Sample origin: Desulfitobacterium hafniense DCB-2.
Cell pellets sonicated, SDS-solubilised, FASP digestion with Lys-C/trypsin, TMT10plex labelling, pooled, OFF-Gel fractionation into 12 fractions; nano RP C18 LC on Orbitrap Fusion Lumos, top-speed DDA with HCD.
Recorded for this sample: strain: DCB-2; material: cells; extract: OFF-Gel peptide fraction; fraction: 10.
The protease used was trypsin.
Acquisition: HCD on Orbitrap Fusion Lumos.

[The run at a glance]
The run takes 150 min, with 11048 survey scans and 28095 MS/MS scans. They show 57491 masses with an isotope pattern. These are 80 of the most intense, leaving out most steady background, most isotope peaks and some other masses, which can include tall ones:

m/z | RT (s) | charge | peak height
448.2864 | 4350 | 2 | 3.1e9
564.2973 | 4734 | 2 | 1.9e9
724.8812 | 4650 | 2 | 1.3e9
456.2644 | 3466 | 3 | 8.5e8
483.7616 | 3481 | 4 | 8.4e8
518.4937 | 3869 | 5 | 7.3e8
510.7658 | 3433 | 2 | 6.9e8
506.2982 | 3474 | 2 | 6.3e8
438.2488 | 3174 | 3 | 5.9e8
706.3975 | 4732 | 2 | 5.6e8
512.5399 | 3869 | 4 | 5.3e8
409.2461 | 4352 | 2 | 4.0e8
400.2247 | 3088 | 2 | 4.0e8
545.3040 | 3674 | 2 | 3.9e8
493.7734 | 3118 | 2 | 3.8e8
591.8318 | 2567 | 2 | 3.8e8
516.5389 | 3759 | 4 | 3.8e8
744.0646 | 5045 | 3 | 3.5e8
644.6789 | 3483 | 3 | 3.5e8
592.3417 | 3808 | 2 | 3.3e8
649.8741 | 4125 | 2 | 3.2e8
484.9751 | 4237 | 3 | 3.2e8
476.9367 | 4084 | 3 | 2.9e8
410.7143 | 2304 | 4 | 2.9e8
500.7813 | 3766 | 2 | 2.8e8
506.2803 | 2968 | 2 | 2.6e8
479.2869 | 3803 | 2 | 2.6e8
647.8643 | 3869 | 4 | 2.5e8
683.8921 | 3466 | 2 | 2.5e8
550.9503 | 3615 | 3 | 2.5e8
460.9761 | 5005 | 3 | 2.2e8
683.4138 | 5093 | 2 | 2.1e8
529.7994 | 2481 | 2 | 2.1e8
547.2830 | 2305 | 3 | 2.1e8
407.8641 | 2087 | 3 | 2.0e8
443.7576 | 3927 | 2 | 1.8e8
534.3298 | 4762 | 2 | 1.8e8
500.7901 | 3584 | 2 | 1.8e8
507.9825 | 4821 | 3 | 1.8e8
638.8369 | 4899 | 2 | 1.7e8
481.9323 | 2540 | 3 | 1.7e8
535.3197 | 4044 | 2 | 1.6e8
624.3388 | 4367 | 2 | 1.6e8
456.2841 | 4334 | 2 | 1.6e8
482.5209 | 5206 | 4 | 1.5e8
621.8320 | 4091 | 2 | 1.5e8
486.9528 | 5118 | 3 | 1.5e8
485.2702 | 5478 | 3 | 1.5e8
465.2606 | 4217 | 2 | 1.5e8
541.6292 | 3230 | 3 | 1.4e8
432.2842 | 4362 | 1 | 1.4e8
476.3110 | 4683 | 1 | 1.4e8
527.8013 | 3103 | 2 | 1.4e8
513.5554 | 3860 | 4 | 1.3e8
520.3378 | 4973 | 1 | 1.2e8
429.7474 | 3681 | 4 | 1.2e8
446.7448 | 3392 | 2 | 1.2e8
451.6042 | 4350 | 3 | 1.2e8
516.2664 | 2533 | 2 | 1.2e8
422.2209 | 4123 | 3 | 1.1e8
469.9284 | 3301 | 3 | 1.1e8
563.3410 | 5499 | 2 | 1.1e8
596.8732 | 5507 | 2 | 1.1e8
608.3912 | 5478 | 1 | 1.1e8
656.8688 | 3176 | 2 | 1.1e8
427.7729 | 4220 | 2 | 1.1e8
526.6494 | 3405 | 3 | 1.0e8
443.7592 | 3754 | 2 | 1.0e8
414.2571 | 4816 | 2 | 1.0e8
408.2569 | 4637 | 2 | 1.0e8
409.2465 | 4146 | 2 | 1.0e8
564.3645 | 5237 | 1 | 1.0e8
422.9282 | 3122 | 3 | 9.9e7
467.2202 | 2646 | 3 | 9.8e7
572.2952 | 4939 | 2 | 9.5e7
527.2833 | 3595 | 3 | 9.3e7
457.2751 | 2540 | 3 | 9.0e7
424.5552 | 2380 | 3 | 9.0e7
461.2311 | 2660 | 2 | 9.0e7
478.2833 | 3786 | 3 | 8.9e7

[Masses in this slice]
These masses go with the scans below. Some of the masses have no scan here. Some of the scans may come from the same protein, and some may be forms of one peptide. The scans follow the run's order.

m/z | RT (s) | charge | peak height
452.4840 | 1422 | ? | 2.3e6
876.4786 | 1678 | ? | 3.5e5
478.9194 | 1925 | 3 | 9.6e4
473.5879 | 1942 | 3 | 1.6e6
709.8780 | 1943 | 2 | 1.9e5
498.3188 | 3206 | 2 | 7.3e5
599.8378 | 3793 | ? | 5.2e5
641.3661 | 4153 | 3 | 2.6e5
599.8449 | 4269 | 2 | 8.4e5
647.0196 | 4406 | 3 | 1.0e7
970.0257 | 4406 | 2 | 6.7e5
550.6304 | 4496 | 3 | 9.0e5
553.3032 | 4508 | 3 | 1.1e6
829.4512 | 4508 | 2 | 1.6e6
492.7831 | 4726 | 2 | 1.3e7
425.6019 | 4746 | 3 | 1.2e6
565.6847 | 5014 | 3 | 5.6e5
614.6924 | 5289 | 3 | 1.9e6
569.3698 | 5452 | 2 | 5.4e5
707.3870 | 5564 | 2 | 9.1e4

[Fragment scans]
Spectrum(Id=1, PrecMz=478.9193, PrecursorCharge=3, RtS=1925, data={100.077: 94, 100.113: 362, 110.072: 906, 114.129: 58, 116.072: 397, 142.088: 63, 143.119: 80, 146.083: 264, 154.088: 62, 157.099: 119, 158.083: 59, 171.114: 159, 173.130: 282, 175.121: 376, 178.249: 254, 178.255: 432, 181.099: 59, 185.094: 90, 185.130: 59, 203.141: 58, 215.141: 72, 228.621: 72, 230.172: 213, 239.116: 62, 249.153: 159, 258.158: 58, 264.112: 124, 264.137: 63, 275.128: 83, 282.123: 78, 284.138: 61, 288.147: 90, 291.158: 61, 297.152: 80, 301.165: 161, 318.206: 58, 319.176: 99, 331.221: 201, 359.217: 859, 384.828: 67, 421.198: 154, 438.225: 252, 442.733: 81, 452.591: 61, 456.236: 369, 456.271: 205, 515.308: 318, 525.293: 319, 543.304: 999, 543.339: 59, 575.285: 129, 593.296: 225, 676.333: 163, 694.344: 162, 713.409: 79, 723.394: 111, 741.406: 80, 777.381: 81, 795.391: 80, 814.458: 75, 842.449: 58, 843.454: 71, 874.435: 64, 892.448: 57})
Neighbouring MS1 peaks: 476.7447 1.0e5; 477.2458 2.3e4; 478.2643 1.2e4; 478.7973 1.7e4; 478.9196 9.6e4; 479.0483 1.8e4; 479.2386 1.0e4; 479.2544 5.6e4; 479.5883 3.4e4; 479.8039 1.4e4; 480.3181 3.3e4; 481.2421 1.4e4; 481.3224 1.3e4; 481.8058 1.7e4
Peak assignments:
ion	m/z
Imm-H	110.072
PS-CO internal	157.099
y1	175.121
PS internal	185.094
y3++	228.621
cleaved tag	230.172
TH internal	239.116
H(ox)Q internal	282.123
y4++	297.152
a1	331.221
b1	359.217
y3-H2O	438.225
y3	456.236
b2	456.271
a3	515.308
b3-H2O	525.293
b3	543.304
y4-H2O	575.285
y4	593.296
y5-H2O	676.333
y5	694.344
a5	713.409
b5-H2O	723.394
b5	741.406
y6-H2O	777.381
y6	795.391
a6	814.458
b6	842.449
y7-H2O	874.435
y7	892.448
Candidates, best first:
* (tmt)-EPSPTTHH(ox)QR, probability 40%
Source protein: DNA binding domain protein, excisionase family (Dhaf_2009, B8FRD1), if the peptide is right

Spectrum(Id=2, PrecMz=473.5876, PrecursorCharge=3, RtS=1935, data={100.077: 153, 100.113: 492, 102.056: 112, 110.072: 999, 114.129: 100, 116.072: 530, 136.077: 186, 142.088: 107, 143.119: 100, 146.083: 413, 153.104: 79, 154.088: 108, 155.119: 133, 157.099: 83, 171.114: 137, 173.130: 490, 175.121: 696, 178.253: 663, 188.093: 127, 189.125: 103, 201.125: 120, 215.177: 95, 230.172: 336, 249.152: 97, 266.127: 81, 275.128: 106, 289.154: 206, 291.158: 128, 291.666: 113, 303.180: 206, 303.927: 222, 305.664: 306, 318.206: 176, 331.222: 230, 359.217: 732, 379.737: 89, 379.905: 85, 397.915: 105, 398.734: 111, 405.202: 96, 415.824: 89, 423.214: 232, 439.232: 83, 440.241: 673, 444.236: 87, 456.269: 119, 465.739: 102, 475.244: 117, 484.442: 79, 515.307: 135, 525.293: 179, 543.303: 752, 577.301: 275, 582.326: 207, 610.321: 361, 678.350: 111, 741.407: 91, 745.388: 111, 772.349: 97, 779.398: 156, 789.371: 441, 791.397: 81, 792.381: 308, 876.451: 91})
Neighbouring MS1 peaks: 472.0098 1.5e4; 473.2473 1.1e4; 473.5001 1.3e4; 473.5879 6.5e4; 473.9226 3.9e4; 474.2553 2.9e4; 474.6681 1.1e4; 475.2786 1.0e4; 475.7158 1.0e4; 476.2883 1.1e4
Peak assignments:
ion	m/z
Imm-E	102.056
Imm-H	110.072
y1	175.121
cleaved tag	230.172
HQ internal	266.127
HH internal	275.128
y4++	289.154
y2	303.180
a1	331.222
b1	359.217
y3-NH3	423.214
y3	440.241
b2	456.269
a3	515.307
b3-H2O	525.293
b3	543.303
y4	577.301
y5	678.350
b5	741.407
y6	779.398
y7	876.451
Candidates, best first:
* (tmt)-EPSPTTHHQR, probability 99%
Source protein: DNA binding domain protein, excisionase family (Dhaf_2009, B8FRD1)

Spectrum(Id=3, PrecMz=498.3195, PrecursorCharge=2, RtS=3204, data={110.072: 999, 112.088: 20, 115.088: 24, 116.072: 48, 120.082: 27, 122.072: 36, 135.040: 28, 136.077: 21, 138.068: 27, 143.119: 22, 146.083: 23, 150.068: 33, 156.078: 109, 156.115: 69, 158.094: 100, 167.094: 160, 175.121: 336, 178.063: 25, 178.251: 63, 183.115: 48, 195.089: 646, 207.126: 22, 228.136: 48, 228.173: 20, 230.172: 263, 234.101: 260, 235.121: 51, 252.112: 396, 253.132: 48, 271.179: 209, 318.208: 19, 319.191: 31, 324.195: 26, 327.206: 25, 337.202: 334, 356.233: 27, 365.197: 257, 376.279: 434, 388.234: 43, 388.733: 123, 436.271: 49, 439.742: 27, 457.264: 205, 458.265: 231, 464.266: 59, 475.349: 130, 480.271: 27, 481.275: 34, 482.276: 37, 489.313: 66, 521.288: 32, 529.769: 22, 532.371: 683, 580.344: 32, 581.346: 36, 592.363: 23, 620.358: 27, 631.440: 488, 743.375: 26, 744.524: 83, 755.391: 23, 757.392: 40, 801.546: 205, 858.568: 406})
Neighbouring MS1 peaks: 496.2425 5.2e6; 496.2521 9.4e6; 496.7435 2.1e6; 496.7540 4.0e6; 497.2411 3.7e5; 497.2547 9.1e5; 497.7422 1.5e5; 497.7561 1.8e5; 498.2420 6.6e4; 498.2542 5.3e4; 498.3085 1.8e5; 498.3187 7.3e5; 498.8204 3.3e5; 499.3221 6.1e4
Peak assignments:
ion	m/z
Imm-H	110.072
a2	167.094
b2	195.089
GGI internal	228.136
cleaved tag	230.172
b3-H2O	234.101
b3	252.112
GGIV internal	327.206
a4	337.202
b4	365.197
y1	376.279
a5	436.271
b5	464.266
y2	475.349
precursor-H2O++	489.313
b6	521.288
y3	532.371
a7	592.363
b7	620.358
y4	631.440
y5	744.524
y6	801.546
y7	858.568
Candidates, best first:
* HGGIVGVK(tmt), probability 99%
Source protein: Sulfite reductase, dissimilatory-type alpha subunit (Dhaf_0252, B8G0Q1)

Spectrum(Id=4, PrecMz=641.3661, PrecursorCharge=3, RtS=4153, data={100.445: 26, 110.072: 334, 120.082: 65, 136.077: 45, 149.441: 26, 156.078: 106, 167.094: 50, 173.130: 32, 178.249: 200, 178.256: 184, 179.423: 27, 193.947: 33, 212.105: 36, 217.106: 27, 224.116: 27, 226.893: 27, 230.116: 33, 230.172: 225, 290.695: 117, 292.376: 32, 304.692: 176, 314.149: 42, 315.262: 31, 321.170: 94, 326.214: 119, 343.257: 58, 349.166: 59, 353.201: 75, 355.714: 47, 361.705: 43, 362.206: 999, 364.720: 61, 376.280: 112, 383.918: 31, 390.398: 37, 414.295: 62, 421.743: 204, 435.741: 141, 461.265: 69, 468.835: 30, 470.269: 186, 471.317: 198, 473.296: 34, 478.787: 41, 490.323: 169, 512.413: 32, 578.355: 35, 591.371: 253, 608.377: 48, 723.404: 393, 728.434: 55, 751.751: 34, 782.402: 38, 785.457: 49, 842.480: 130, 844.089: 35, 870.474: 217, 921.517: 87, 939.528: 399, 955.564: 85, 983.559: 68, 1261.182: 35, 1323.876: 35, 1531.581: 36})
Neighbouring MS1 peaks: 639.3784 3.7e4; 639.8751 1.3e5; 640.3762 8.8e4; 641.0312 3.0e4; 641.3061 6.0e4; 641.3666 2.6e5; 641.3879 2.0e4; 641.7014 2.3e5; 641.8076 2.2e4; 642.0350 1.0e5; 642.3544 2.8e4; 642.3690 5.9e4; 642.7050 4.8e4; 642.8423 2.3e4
Peak assignments:
ion	m/z
Imm-H	110.072
Imm-F	120.082
PGG internal	212.105
cleaved tag	230.172
b4++	304.692
a1	315.262
b1	343.257
PGGH internal	349.166
b5-H2O++	353.201
y4-H2O++	355.714
b5++	362.206
y4++	364.720
y1	376.280
b2	414.295
y6++	421.743
b6++	435.741
y7-H2O++	461.265
y7++	470.269
b3	471.317
y2-NH3	473.296
y2	490.323
y3	591.371
b4	608.377
b5	723.404
y4	728.434
y5	785.457
y6	842.480
b6	870.474
y7-H2O	921.517
y7	939.528
a7	955.564
b7	983.559
Candidates, best first:
* (tmt)-IAGHDFIPGGHTNK(tmt), probability 99%
Source protein: NADH:flavin oxidoreductase/NADH oxidase (Dhaf_4536, B8FWN9)

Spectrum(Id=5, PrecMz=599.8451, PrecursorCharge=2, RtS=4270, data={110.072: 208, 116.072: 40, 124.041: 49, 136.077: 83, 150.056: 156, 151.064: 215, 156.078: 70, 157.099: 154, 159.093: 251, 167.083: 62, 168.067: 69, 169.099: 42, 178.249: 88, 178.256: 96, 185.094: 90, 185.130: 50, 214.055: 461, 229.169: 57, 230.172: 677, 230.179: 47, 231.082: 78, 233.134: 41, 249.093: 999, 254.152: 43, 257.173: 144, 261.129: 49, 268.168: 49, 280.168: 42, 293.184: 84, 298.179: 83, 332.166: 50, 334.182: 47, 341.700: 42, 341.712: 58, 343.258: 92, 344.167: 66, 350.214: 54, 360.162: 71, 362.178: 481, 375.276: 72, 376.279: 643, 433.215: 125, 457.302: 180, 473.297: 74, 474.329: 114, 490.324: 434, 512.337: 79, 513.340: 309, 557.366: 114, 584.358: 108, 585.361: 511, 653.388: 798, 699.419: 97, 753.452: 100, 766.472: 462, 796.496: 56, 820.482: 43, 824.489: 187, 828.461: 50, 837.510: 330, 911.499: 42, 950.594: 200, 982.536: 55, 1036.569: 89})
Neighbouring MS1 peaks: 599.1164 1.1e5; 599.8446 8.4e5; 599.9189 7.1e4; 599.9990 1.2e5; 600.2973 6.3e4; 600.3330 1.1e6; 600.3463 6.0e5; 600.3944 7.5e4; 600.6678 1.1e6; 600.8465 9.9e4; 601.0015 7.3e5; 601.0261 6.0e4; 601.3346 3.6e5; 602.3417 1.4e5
Peak assignments:
ion	m/z
Imm-Y	136.077
b2-CH4SO	185.094
LA internal	185.130
cleaved tag	230.172
b2-H2O	231.082
M(ox)L-CO internal	233.134
b2	249.093
M(ox)L internal	261.129
b3-CH4SO	298.179
M(ox)LA internal	332.166
a3	334.182
b3-H2O	344.167
b3	362.178
y1	376.279
b4	433.215
y2-NH3	473.297
y2	490.324
y3	653.388
y4	766.472
y5-NH3	820.482
y5	837.510
y6	950.594
Candidates, best first:
* TM(ox)LAIYNK(tmt), probability 99%
Source protein: D-lactate dehydrogenase (Cytochrome) (Dhaf_4382, B8FVI5)

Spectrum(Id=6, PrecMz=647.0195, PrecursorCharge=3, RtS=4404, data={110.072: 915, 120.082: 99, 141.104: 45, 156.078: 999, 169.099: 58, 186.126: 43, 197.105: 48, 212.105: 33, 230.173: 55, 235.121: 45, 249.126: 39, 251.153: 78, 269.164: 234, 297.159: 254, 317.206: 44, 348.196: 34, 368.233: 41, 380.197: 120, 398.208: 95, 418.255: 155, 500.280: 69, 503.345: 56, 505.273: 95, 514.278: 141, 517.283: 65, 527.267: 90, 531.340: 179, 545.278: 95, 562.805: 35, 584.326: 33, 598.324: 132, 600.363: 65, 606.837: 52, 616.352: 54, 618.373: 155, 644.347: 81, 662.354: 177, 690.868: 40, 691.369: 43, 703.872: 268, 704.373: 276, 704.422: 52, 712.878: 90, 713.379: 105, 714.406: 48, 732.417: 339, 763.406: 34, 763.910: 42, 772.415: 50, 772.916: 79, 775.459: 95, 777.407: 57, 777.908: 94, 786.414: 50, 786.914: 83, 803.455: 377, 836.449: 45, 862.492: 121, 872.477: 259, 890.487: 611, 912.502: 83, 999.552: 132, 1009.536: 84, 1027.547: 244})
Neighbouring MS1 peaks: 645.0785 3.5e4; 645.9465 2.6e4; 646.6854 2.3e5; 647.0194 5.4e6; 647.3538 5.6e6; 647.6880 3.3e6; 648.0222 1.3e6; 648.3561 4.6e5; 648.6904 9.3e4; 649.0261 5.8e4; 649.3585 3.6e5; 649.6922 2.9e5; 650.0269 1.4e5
Peak assignments:
ion	m/z
Imm-H	110.072
Imm-F	120.082
PA-CO internal	141.104
y1	156.078
PA internal	169.099
cleaved tag	230.173
HP internal	235.121
TF internal	249.126
y2-H2O	251.153
y2	269.164
PAQ internal	297.159
b1	317.206
TFV internal	348.196
y3	368.233
PAQT internal	398.208
b2	418.255
a3	503.345
b8-H2O++	505.273
b8++	514.278
b3	531.340
PAQTF internal	545.278
b9++	562.805
b10++	598.324
b4-H2O	600.363
y5	616.352
b4	618.373
PAQTFV internal	644.347
b11++	662.354
b12-H2O++	703.872
b12-H2O++ isotope	704.373
a5	704.422
b12++	712.878
b12++ isotope	713.379
b5-H2O	714.406
b5	732.417
a6	775.459
b13-H2O++	777.407
b13-H2O++ isotope	777.908
b13++	786.414
b13++ isotope	786.914
b6	803.455
a7	862.492
b7-H2O	872.477
b7	890.487
y8	912.502
a8	999.552
b8-H2O	1009.536
b8	1027.547
Candidates, best first:
* (tmt)-STISNASHPAQTFVLH, probability 99%
Source protein: Aminotransferase class I and II (Dhaf_2948, B8FYP8)

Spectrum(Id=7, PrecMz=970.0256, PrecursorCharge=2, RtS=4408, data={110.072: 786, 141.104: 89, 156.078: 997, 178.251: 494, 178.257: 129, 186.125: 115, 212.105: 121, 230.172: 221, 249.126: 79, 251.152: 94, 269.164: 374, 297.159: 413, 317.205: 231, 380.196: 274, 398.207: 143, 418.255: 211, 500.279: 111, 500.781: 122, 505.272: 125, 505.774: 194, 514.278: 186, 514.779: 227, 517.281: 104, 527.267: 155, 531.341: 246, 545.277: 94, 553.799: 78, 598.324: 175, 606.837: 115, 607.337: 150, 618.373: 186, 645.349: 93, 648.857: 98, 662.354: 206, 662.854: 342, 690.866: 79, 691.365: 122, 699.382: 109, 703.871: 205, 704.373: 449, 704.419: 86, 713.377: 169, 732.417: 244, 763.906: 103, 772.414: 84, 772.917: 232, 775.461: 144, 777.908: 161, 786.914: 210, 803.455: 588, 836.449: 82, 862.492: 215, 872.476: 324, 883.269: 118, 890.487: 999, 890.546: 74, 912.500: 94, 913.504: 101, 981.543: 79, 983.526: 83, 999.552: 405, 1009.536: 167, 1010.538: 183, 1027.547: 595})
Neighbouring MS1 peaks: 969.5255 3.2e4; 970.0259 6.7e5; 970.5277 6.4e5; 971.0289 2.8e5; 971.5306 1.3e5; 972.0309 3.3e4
The same neutral mass as scan 6, at another charge and at about the same time. The peaks in common include that scan's b7, b8, b8++, b10++, b11++, y1, y2 and y8.
Peak assignments:
ion	m/z
Imm-H	110.072
y1	156.078
cleaved tag	230.172
TF internal	249.126
y2-H2O	251.152
y2	269.164
PAQ internal	297.159
b1	317.205
PAQT internal	398.207
b2	418.255
b8-H2O++	505.272
b8++	514.278
b8++ isotope	514.779
b3	531.341
PAQTF internal	545.277
b9-H2O++	553.799
b10++	598.324
b4	618.373
b11++	662.354
b12-H2O++	703.871
a5	704.419
b5	732.417
a6	775.461
b6	803.455
a7	862.492
b7-H2O	872.476
b7	890.487
y8	912.500
y8 isotope	913.504
a8	999.552
b8-H2O	1009.536
b8-H2O isotope	1010.538
b8	1027.547
Candidates, best first:
* (tmt)-STISNASHPAQTFVLH, probability 99%
Source protein: Aminotransferase class I and II (Dhaf_2948, B8FYP8)

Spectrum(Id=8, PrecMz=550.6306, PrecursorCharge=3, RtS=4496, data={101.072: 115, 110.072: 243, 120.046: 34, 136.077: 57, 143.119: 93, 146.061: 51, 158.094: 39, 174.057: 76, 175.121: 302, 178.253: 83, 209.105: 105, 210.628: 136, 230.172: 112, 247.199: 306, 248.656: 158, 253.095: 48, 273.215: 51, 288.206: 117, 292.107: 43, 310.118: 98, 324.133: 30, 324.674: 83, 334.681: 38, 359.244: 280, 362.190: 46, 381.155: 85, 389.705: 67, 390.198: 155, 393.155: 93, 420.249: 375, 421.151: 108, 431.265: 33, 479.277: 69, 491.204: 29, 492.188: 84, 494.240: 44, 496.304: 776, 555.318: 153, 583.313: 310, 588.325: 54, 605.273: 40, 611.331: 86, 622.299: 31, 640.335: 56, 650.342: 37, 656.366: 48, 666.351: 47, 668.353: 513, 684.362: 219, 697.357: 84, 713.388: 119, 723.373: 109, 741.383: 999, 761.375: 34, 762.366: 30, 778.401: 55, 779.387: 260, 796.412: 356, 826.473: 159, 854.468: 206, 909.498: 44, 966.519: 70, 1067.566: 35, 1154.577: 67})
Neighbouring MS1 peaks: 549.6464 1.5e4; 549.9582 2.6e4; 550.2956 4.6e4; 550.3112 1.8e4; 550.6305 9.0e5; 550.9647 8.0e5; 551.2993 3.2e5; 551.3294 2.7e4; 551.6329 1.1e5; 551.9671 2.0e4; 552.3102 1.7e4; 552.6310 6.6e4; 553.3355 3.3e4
Peak assignments:
ion	m/z
Imm-Q	101.072
Imm-H	110.072
Imm-Y	136.077
y1-NH3	158.094
y1	175.121
HA internal	209.105
cleaved tag	230.172
y4++	248.656
DH internal	253.095
y2	288.206
GDH internal	310.118
DHA internal	324.133
y6++	334.681
y3	359.244
GDHA internal	381.155
y7-H2O++	389.705
y7-NH3++	390.198
b1	420.249
y4-NH3	479.277
y4	496.304
a2	555.318
b2	583.313
y5	611.331
y6-H2O	650.342
a3	656.366
b3-H2O	666.351
y6	668.353
b3	684.362
a4	713.388
b4-H2O	723.373
b4	741.383
y7-H2O	778.401
y7-NH3	779.387
y7	796.412
a5	826.473
b5	854.468
y8	909.498
y9	966.519
y10	1067.566
b8	1154.577
Candidates, best first:
* (tmt)-W(kyn)YTGLQGDHALR, probability 90%
Source protein: Metal dependent phosphohydrolase (Dhaf_2464, B8FU78)

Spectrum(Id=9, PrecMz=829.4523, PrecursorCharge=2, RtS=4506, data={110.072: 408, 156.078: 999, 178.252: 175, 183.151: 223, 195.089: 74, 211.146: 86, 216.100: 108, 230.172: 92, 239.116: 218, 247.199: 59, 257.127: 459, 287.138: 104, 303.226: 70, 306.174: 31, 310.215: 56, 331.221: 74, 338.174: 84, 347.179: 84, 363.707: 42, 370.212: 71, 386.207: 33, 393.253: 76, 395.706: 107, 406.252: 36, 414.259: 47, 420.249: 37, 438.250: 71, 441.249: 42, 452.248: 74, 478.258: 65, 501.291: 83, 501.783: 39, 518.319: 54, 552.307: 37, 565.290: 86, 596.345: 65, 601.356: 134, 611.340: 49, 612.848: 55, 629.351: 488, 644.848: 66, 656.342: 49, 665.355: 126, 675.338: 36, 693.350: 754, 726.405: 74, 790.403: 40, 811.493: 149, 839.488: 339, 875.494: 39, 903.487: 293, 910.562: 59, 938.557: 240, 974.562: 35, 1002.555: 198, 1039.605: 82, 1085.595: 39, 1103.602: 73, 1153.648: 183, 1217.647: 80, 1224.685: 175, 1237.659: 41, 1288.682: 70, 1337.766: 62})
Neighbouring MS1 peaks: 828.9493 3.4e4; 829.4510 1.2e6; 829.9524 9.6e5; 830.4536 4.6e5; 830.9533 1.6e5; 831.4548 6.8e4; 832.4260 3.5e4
Peak assignments:
ion	m/z
Imm-H	110.072
y1	156.078
PI-CO internal	183.151
PI internal	211.146
SQ internal	216.100
cleaved tag	230.172
y2-H2O	239.116
y2	257.127
TNA internal	287.138
a1	303.226
PIV internal	310.215
b1	331.221
y3	370.212
VTNA internal	386.207
b2-CH4SO	414.259
y4	441.249
b2	478.258
b3-CH4SO	501.291
b3	565.290
PIVTNA internal	596.345
b4-CH4SO	629.351
y6	656.342
a4	665.355
b4-H2O	675.338
b4	693.350
b5-CH4SO	726.405
b5	790.403
b6-CH4SO	839.488
a6	875.494
b6	903.487
b7-CH4SO	938.557
a7	974.562
b7	1002.555
b8-CH4SO	1039.605
b8-H2O	1085.595
b8	1103.602
b9-CH4SO	1153.648
b9	1217.647
b10-CH4SO	1224.685
b10	1288.682
b11-CH4SO	1337.766
Candidates, best first:
* (tmt)-TM(ox)SQPIVTNALTH, probability 99%
Source protein: Aminotransferase class I and II (Dhaf_2948, B8FYP8)

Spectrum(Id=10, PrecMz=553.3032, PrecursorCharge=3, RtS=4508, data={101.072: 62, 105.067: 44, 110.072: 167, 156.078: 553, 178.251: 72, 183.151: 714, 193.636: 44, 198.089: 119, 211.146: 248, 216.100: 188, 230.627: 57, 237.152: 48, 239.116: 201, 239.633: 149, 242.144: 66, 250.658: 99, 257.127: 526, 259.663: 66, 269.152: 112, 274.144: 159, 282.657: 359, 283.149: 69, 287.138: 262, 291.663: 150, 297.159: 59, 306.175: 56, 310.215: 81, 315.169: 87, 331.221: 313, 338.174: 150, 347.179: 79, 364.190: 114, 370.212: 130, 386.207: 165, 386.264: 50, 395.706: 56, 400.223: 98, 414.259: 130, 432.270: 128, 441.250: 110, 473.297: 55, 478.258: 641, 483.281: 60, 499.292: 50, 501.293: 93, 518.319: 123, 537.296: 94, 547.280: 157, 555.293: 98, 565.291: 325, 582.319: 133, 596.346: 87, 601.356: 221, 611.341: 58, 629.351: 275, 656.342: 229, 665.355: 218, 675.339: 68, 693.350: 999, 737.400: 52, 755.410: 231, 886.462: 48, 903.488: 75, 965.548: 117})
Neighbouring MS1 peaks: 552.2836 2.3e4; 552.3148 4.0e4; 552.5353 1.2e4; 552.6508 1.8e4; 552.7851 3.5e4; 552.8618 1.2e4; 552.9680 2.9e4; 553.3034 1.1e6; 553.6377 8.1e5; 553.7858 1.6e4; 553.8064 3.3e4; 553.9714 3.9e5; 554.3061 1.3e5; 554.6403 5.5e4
The same neutral mass as scan 9, at another charge and at about the same time. Shared peaks include that scan's b3, b4, b6, y1, y2, y3, y4 and y6.
Peak assignments:
ion	m/z
Imm-Q	101.072
Imm-H	110.072
y1	156.078
PI-CO internal	183.151
SQ-H2O internal	198.089
PI internal	211.146
SQ internal	216.100
y2-H2O	239.116
y2	257.127
TNA internal	287.138
VTN-H2O internal	297.159
PIV internal	310.215
VTN internal	315.169
b1	331.221
y3	370.212
VTNA internal	386.207
TNAL internal	400.223
b2-CH4SO	414.259
y4	441.250
b2	478.258
y9++	483.281
b3-CH4SO	501.293
a3	537.296
b3-H2O	547.280
y5	555.293
b3	565.291
PIVTNA internal	596.346
b4-CH4SO	629.351
y6	656.342
a4	665.355
b4-H2O	675.339
b4	693.350
y7-H2O	737.400
y7	755.410
b6-NH3	886.462
b6	903.488
y9	965.548
Candidates, best first:
* (tmt)-TM(ox)SQPIVTNALTH, probability 99%
Source protein: Aminotransferase class I and II (Dhaf_2948, B8FYP8)

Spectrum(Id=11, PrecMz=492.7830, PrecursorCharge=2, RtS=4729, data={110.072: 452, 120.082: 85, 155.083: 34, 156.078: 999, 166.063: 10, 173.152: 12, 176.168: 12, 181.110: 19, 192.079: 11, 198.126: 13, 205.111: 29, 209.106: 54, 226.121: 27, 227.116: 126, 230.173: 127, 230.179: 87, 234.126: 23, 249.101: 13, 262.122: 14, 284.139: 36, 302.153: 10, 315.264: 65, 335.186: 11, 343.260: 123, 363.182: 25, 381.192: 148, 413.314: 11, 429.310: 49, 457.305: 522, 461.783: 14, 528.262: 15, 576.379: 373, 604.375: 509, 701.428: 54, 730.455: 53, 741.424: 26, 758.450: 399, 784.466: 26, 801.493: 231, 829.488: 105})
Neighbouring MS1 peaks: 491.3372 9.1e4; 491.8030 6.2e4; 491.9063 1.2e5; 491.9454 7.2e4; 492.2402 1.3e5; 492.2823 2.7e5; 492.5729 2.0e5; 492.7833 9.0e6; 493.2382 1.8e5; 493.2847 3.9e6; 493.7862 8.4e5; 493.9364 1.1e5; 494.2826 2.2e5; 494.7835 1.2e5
Peak assignments:
ion	m/z
Imm-H	110.072
Imm-F	120.082
PG internal	155.083
y1	156.078
y2-H2O	209.106
PGA internal	226.121
y2	227.116
cleaved tag	230.173
NF-CO internal	234.126
NF internal	262.122
y3	284.139
FPG internal	302.153
a1	315.264
b1	343.260
y4-H2O	363.182
y4	381.192
a2	429.310
b2	457.305
y5	528.262
a3	576.379
b3	604.375
b4	701.428
a5	730.455
b5-NH3	741.424
b5	758.450
a6	801.493
b6	829.488
Candidates, best first:
* (tmt)-INFPGAH, probability 99%
Source protein: Phosphoribosylamine--glycine ligase (purD, B8FP07)

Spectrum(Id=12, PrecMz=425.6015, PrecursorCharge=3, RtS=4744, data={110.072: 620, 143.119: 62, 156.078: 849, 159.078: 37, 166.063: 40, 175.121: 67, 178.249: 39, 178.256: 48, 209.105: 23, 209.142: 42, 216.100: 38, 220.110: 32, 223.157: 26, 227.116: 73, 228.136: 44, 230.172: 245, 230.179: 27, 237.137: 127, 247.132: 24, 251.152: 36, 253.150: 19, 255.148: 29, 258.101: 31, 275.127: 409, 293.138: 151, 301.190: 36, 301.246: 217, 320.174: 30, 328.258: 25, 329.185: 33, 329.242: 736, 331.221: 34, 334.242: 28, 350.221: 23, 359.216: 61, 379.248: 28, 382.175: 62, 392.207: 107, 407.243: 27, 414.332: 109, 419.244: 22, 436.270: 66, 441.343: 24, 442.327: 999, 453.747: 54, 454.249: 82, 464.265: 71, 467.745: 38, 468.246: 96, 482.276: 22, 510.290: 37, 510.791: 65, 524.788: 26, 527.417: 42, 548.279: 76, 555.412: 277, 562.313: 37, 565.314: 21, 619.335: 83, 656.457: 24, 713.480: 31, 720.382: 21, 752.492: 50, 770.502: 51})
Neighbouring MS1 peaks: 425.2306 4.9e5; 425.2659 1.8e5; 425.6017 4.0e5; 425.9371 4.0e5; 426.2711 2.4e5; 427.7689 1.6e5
Peak assignments:
ion	m/z
Imm-H	110.072
y1	156.078
TG internal	159.078
VH-CO internal	209.142
TGG internal	216.100
GGI internal	228.136
cleaved tag	230.172
VH internal	237.137
y4++	253.150
y2-H2O	275.127
y2	293.138
a1	301.246
LTGG internal	329.185
b1	329.242
IVH internal	350.221
y3	392.207
GIVH internal	407.243
a2	414.332
b2	442.327
a3	527.417
b3	555.412
y5	562.313
y6	619.335
b4	656.457
b5	713.480
y7	720.382
b6-H2O	752.492
b6	770.502
Candidates, best first:
* (tmt)-VILTGGIVHH, probability 99%
Source protein: Uncharacterized protein (Dhaf_1524, B8FP51)

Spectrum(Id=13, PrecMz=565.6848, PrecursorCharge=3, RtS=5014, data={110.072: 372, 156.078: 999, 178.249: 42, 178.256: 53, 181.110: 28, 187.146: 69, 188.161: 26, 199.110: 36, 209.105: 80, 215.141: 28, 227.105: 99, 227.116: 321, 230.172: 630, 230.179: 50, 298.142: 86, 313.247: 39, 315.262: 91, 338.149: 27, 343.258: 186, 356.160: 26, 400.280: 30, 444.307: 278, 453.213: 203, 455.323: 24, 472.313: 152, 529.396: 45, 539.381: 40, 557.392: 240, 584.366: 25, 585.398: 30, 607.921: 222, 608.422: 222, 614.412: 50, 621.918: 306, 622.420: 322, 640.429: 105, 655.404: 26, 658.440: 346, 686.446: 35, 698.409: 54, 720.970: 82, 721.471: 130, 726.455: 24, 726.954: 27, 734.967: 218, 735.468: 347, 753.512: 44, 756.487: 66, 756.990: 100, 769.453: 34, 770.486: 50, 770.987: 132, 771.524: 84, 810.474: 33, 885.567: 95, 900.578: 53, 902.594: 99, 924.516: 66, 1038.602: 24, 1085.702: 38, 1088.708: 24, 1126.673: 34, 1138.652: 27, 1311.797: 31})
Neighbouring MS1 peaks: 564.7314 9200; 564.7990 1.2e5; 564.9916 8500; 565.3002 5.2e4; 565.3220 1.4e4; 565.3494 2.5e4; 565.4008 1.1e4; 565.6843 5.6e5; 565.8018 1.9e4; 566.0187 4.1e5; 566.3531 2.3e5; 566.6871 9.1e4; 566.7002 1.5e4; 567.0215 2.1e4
Peak assignments:
ion	m/z
Imm-H	110.072
y1	156.078
TI-CO internal	187.146
PE-CO internal	199.110
y2-H2O	209.105
TI internal	215.141
PE internal	227.105
y2	227.116
cleaved tag	230.172
PEA internal	298.142
a1	315.262
y3-H2O	338.149
b1	343.258
y3	356.160
b2	444.307
y4	453.213
K(tmt)P internal	455.323
NK(tmt) internal	472.313
a3	529.396
b3-H2O	539.381
b3	557.392
K(tmt)PE internal	584.366
INK(tmt) internal	585.398
b7++	621.918
b7++ isotope	622.420
b4-H2O	640.429
K(tmt)PEA internal	655.404
b4	658.440
TINK(tmt) internal	686.446
NK(tmt)PE internal	698.409
b9-NH3++	726.455
b9-NH3++ isotope	726.954
b9++	734.967
b9++ isotope	735.468
b5-H2O	753.512
b10++	770.486
b5	771.524
y5	810.474
b6	885.567
y6	924.516
y8	1138.652
Candidates, best first:
* (tmt)-ITITINK(tmt)PEAH, probability 99%
Source protein: Putative zinc-finger domain-containing protein (Dhaf_3163, B8G1D3)

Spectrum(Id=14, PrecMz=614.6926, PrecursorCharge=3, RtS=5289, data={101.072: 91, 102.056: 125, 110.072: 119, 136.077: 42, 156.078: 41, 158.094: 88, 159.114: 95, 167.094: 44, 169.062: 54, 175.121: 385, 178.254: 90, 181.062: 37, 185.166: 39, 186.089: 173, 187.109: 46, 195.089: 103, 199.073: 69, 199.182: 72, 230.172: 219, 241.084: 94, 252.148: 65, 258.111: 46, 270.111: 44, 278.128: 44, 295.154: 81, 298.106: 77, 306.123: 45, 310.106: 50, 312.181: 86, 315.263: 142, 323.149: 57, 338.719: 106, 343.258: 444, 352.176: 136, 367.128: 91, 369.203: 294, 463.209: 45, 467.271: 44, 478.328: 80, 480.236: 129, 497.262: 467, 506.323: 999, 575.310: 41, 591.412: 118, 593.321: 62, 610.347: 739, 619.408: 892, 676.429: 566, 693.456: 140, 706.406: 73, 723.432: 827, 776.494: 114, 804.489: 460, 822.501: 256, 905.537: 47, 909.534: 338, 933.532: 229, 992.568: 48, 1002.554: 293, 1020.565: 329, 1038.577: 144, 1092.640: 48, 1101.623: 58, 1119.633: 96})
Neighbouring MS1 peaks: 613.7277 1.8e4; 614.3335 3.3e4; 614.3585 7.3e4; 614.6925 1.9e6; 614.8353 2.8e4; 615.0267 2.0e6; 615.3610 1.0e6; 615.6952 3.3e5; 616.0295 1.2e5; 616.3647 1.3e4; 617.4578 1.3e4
Peak assignments:
ion	m/z
Imm-Q	101.072
Imm-E	102.056
Imm-H	110.072
Imm-Y	136.077
y1-NH3	158.094
SV-CO internal	159.114
GH-CO internal	167.094
y1	175.121
GQ internal	186.089
SV internal	187.109
GH internal	195.089
cleaved tag	230.172
QE internal	258.111
y2-NH3	295.154
y2	312.181
a1	315.263
QGH internal	323.149
b1	343.258
y3-NH3	352.176
y3	369.203
a2	478.328
y4-NH3	480.236
y4	497.262
b2	506.323
y10-NH3++	575.310
a3	591.412
y5-NH3	593.321
y5	610.347
b3	619.408
b4	676.429
y6-NH3	706.406
y6	723.432
a5	776.494
b5	804.489
y7	822.501
a6	905.537
y8	909.534
b6	933.532
a7	992.568
b7-H2O	1002.554
b7	1020.565
y9	1038.577
b8-H2O	1101.623
b8	1119.633
Candidates, best first:
* (tmt)-IYIGQESVILQGHR, probability 99%
Source protein: Alanine racemase (Dhaf_4842, B8FZ85)

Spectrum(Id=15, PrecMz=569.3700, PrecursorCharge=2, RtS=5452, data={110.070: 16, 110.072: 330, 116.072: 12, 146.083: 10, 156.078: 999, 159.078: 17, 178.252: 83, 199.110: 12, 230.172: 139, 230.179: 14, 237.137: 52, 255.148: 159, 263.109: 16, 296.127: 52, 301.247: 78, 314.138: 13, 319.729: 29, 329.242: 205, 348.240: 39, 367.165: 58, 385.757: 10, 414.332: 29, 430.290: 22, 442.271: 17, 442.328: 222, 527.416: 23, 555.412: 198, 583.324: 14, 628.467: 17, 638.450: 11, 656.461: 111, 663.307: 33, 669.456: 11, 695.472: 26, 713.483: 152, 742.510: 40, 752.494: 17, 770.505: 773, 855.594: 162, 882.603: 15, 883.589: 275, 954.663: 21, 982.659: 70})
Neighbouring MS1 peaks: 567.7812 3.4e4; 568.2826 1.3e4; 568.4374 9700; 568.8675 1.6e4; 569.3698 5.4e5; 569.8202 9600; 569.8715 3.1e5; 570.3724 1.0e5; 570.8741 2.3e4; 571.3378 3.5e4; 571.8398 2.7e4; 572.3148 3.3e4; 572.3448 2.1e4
Relative to scan 12, the neutral mass is about 137.06 Da lighter. The peaks in common include scan 12's b1, b2, b3, b4, b5, b6 and y1. Shifted by that mass: that scan's y3 to 255.148 (y2 here), y7 to 583.324 (y6 here).
Peak assignments:
ion	m/z
Imm-H	110.072
y1	156.078
TG internal	159.078
cleaved tag	230.172
y2-H2O	237.137
y2	255.148
a1	301.247
b1	329.242
a2	414.332
b2	442.328
a3	527.416
b3	555.412
y6	583.324
a4	628.467
b4-H2O	638.450
b4	656.461
b5-H2O	695.472
b5	713.483
a6	742.510
b6-H2O	752.494
b6	770.505
a7	855.594
b7	883.589
a8	954.663
b8	982.659
Candidates, best first:
* (tmt)-VILTGGIVH, probability 99%
Source protein: Uncharacterized protein (Dhaf_1524, B8FP51)

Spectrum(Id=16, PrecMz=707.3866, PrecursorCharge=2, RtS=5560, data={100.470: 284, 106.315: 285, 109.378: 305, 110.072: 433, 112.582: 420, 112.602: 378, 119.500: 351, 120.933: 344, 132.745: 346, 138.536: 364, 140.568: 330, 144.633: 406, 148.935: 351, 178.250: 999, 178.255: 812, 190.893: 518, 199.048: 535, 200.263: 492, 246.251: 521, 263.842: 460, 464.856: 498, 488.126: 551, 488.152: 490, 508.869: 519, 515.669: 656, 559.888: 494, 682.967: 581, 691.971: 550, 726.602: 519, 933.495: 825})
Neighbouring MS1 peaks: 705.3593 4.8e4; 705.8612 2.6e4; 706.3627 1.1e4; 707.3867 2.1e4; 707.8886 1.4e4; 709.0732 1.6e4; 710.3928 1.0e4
Peak assignments: -
Candidates, best first: no confident match

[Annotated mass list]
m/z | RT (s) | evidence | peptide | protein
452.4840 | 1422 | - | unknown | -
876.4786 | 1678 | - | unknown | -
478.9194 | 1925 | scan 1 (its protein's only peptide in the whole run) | (tmt)-EPSPTTHH(ox)QR (only a guess) | DNA binding domain protein, excisionase family (B8FRD1), if the peptide is right (rests on one peptide)
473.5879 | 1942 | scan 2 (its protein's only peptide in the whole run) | (tmt)-EPSPTTHHQR | DNA binding domain protein, excisionase family (B8FRD1) (rests on one peptide)
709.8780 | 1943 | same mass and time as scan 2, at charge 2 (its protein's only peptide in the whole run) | (tmt)-EPSPTTHHQR | DNA binding domain protein, excisionase family (B8FRD1) (rests on one peptide)
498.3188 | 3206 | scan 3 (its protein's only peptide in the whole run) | HGGIVGVK(tmt) | Sulfite reductase, dissimilatory-type alpha subunit (B8G0Q1) (rests on one peptide)
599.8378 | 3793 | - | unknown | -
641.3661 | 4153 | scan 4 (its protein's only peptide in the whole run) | (tmt)-IAGHDFIPGGHTNK(tmt) | NADH:flavin oxidoreductase/NADH oxidase (B8FWN9) (rests on one peptide)
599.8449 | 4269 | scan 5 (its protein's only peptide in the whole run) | TM(ox)LAIYNK(tmt) | D-lactate dehydrogenase (Cytochrome) (B8FVI5) (rests on one peptide)
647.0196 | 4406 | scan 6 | (tmt)-STISNASHPAQTFVLH | Aminotransferase class I and II (B8FYP8)
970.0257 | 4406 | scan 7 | (tmt)-STISNASHPAQTFVLH | Aminotransferase class I and II (B8FYP8)
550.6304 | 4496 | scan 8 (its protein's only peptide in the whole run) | (tmt)-W(kyn)YTGLQGDHALR | Metal dependent phosphohydrolase (B8FU78) (rests on one peptide)
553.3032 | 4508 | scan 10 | (tmt)-TM(ox)SQPIVTNALTH | Aminotransferase class I and II (B8FYP8)
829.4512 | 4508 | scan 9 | (tmt)-TM(ox)SQPIVTNALTH | Aminotransferase class I and II (B8FYP8)
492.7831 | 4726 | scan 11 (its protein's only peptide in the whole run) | (tmt)-INFPGAH | purD (rests on one peptide)
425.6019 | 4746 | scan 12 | (tmt)-VILTGGIVHH | Uncharacterized protein (B8FP51)
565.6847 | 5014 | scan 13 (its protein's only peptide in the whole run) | (tmt)-ITITINK(tmt)PEAH | Putative zinc-finger domain-containing protein (B8G1D3) (rests on one peptide)
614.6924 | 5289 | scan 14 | (tmt)-IYIGQESVILQGHR | Alanine racemase (B8FZ85)
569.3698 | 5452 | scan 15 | (tmt)-VILTGGIVH | Uncharacterized protein (B8FP51)
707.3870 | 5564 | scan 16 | unknown | -

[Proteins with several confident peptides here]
- Scans 6, 7, 9 and 10: 2 peptides of Aminotransferase class I and II (Dhaf_2948, B8FYP8). These scans cover residues 112-124 and 306-321 of its 429 residues.
- Scans 12 and 15: 2 peptides of Uncharacterized protein (Dhaf_1524, B8FP51). These scans cover residues 163-172 of its 425 residues.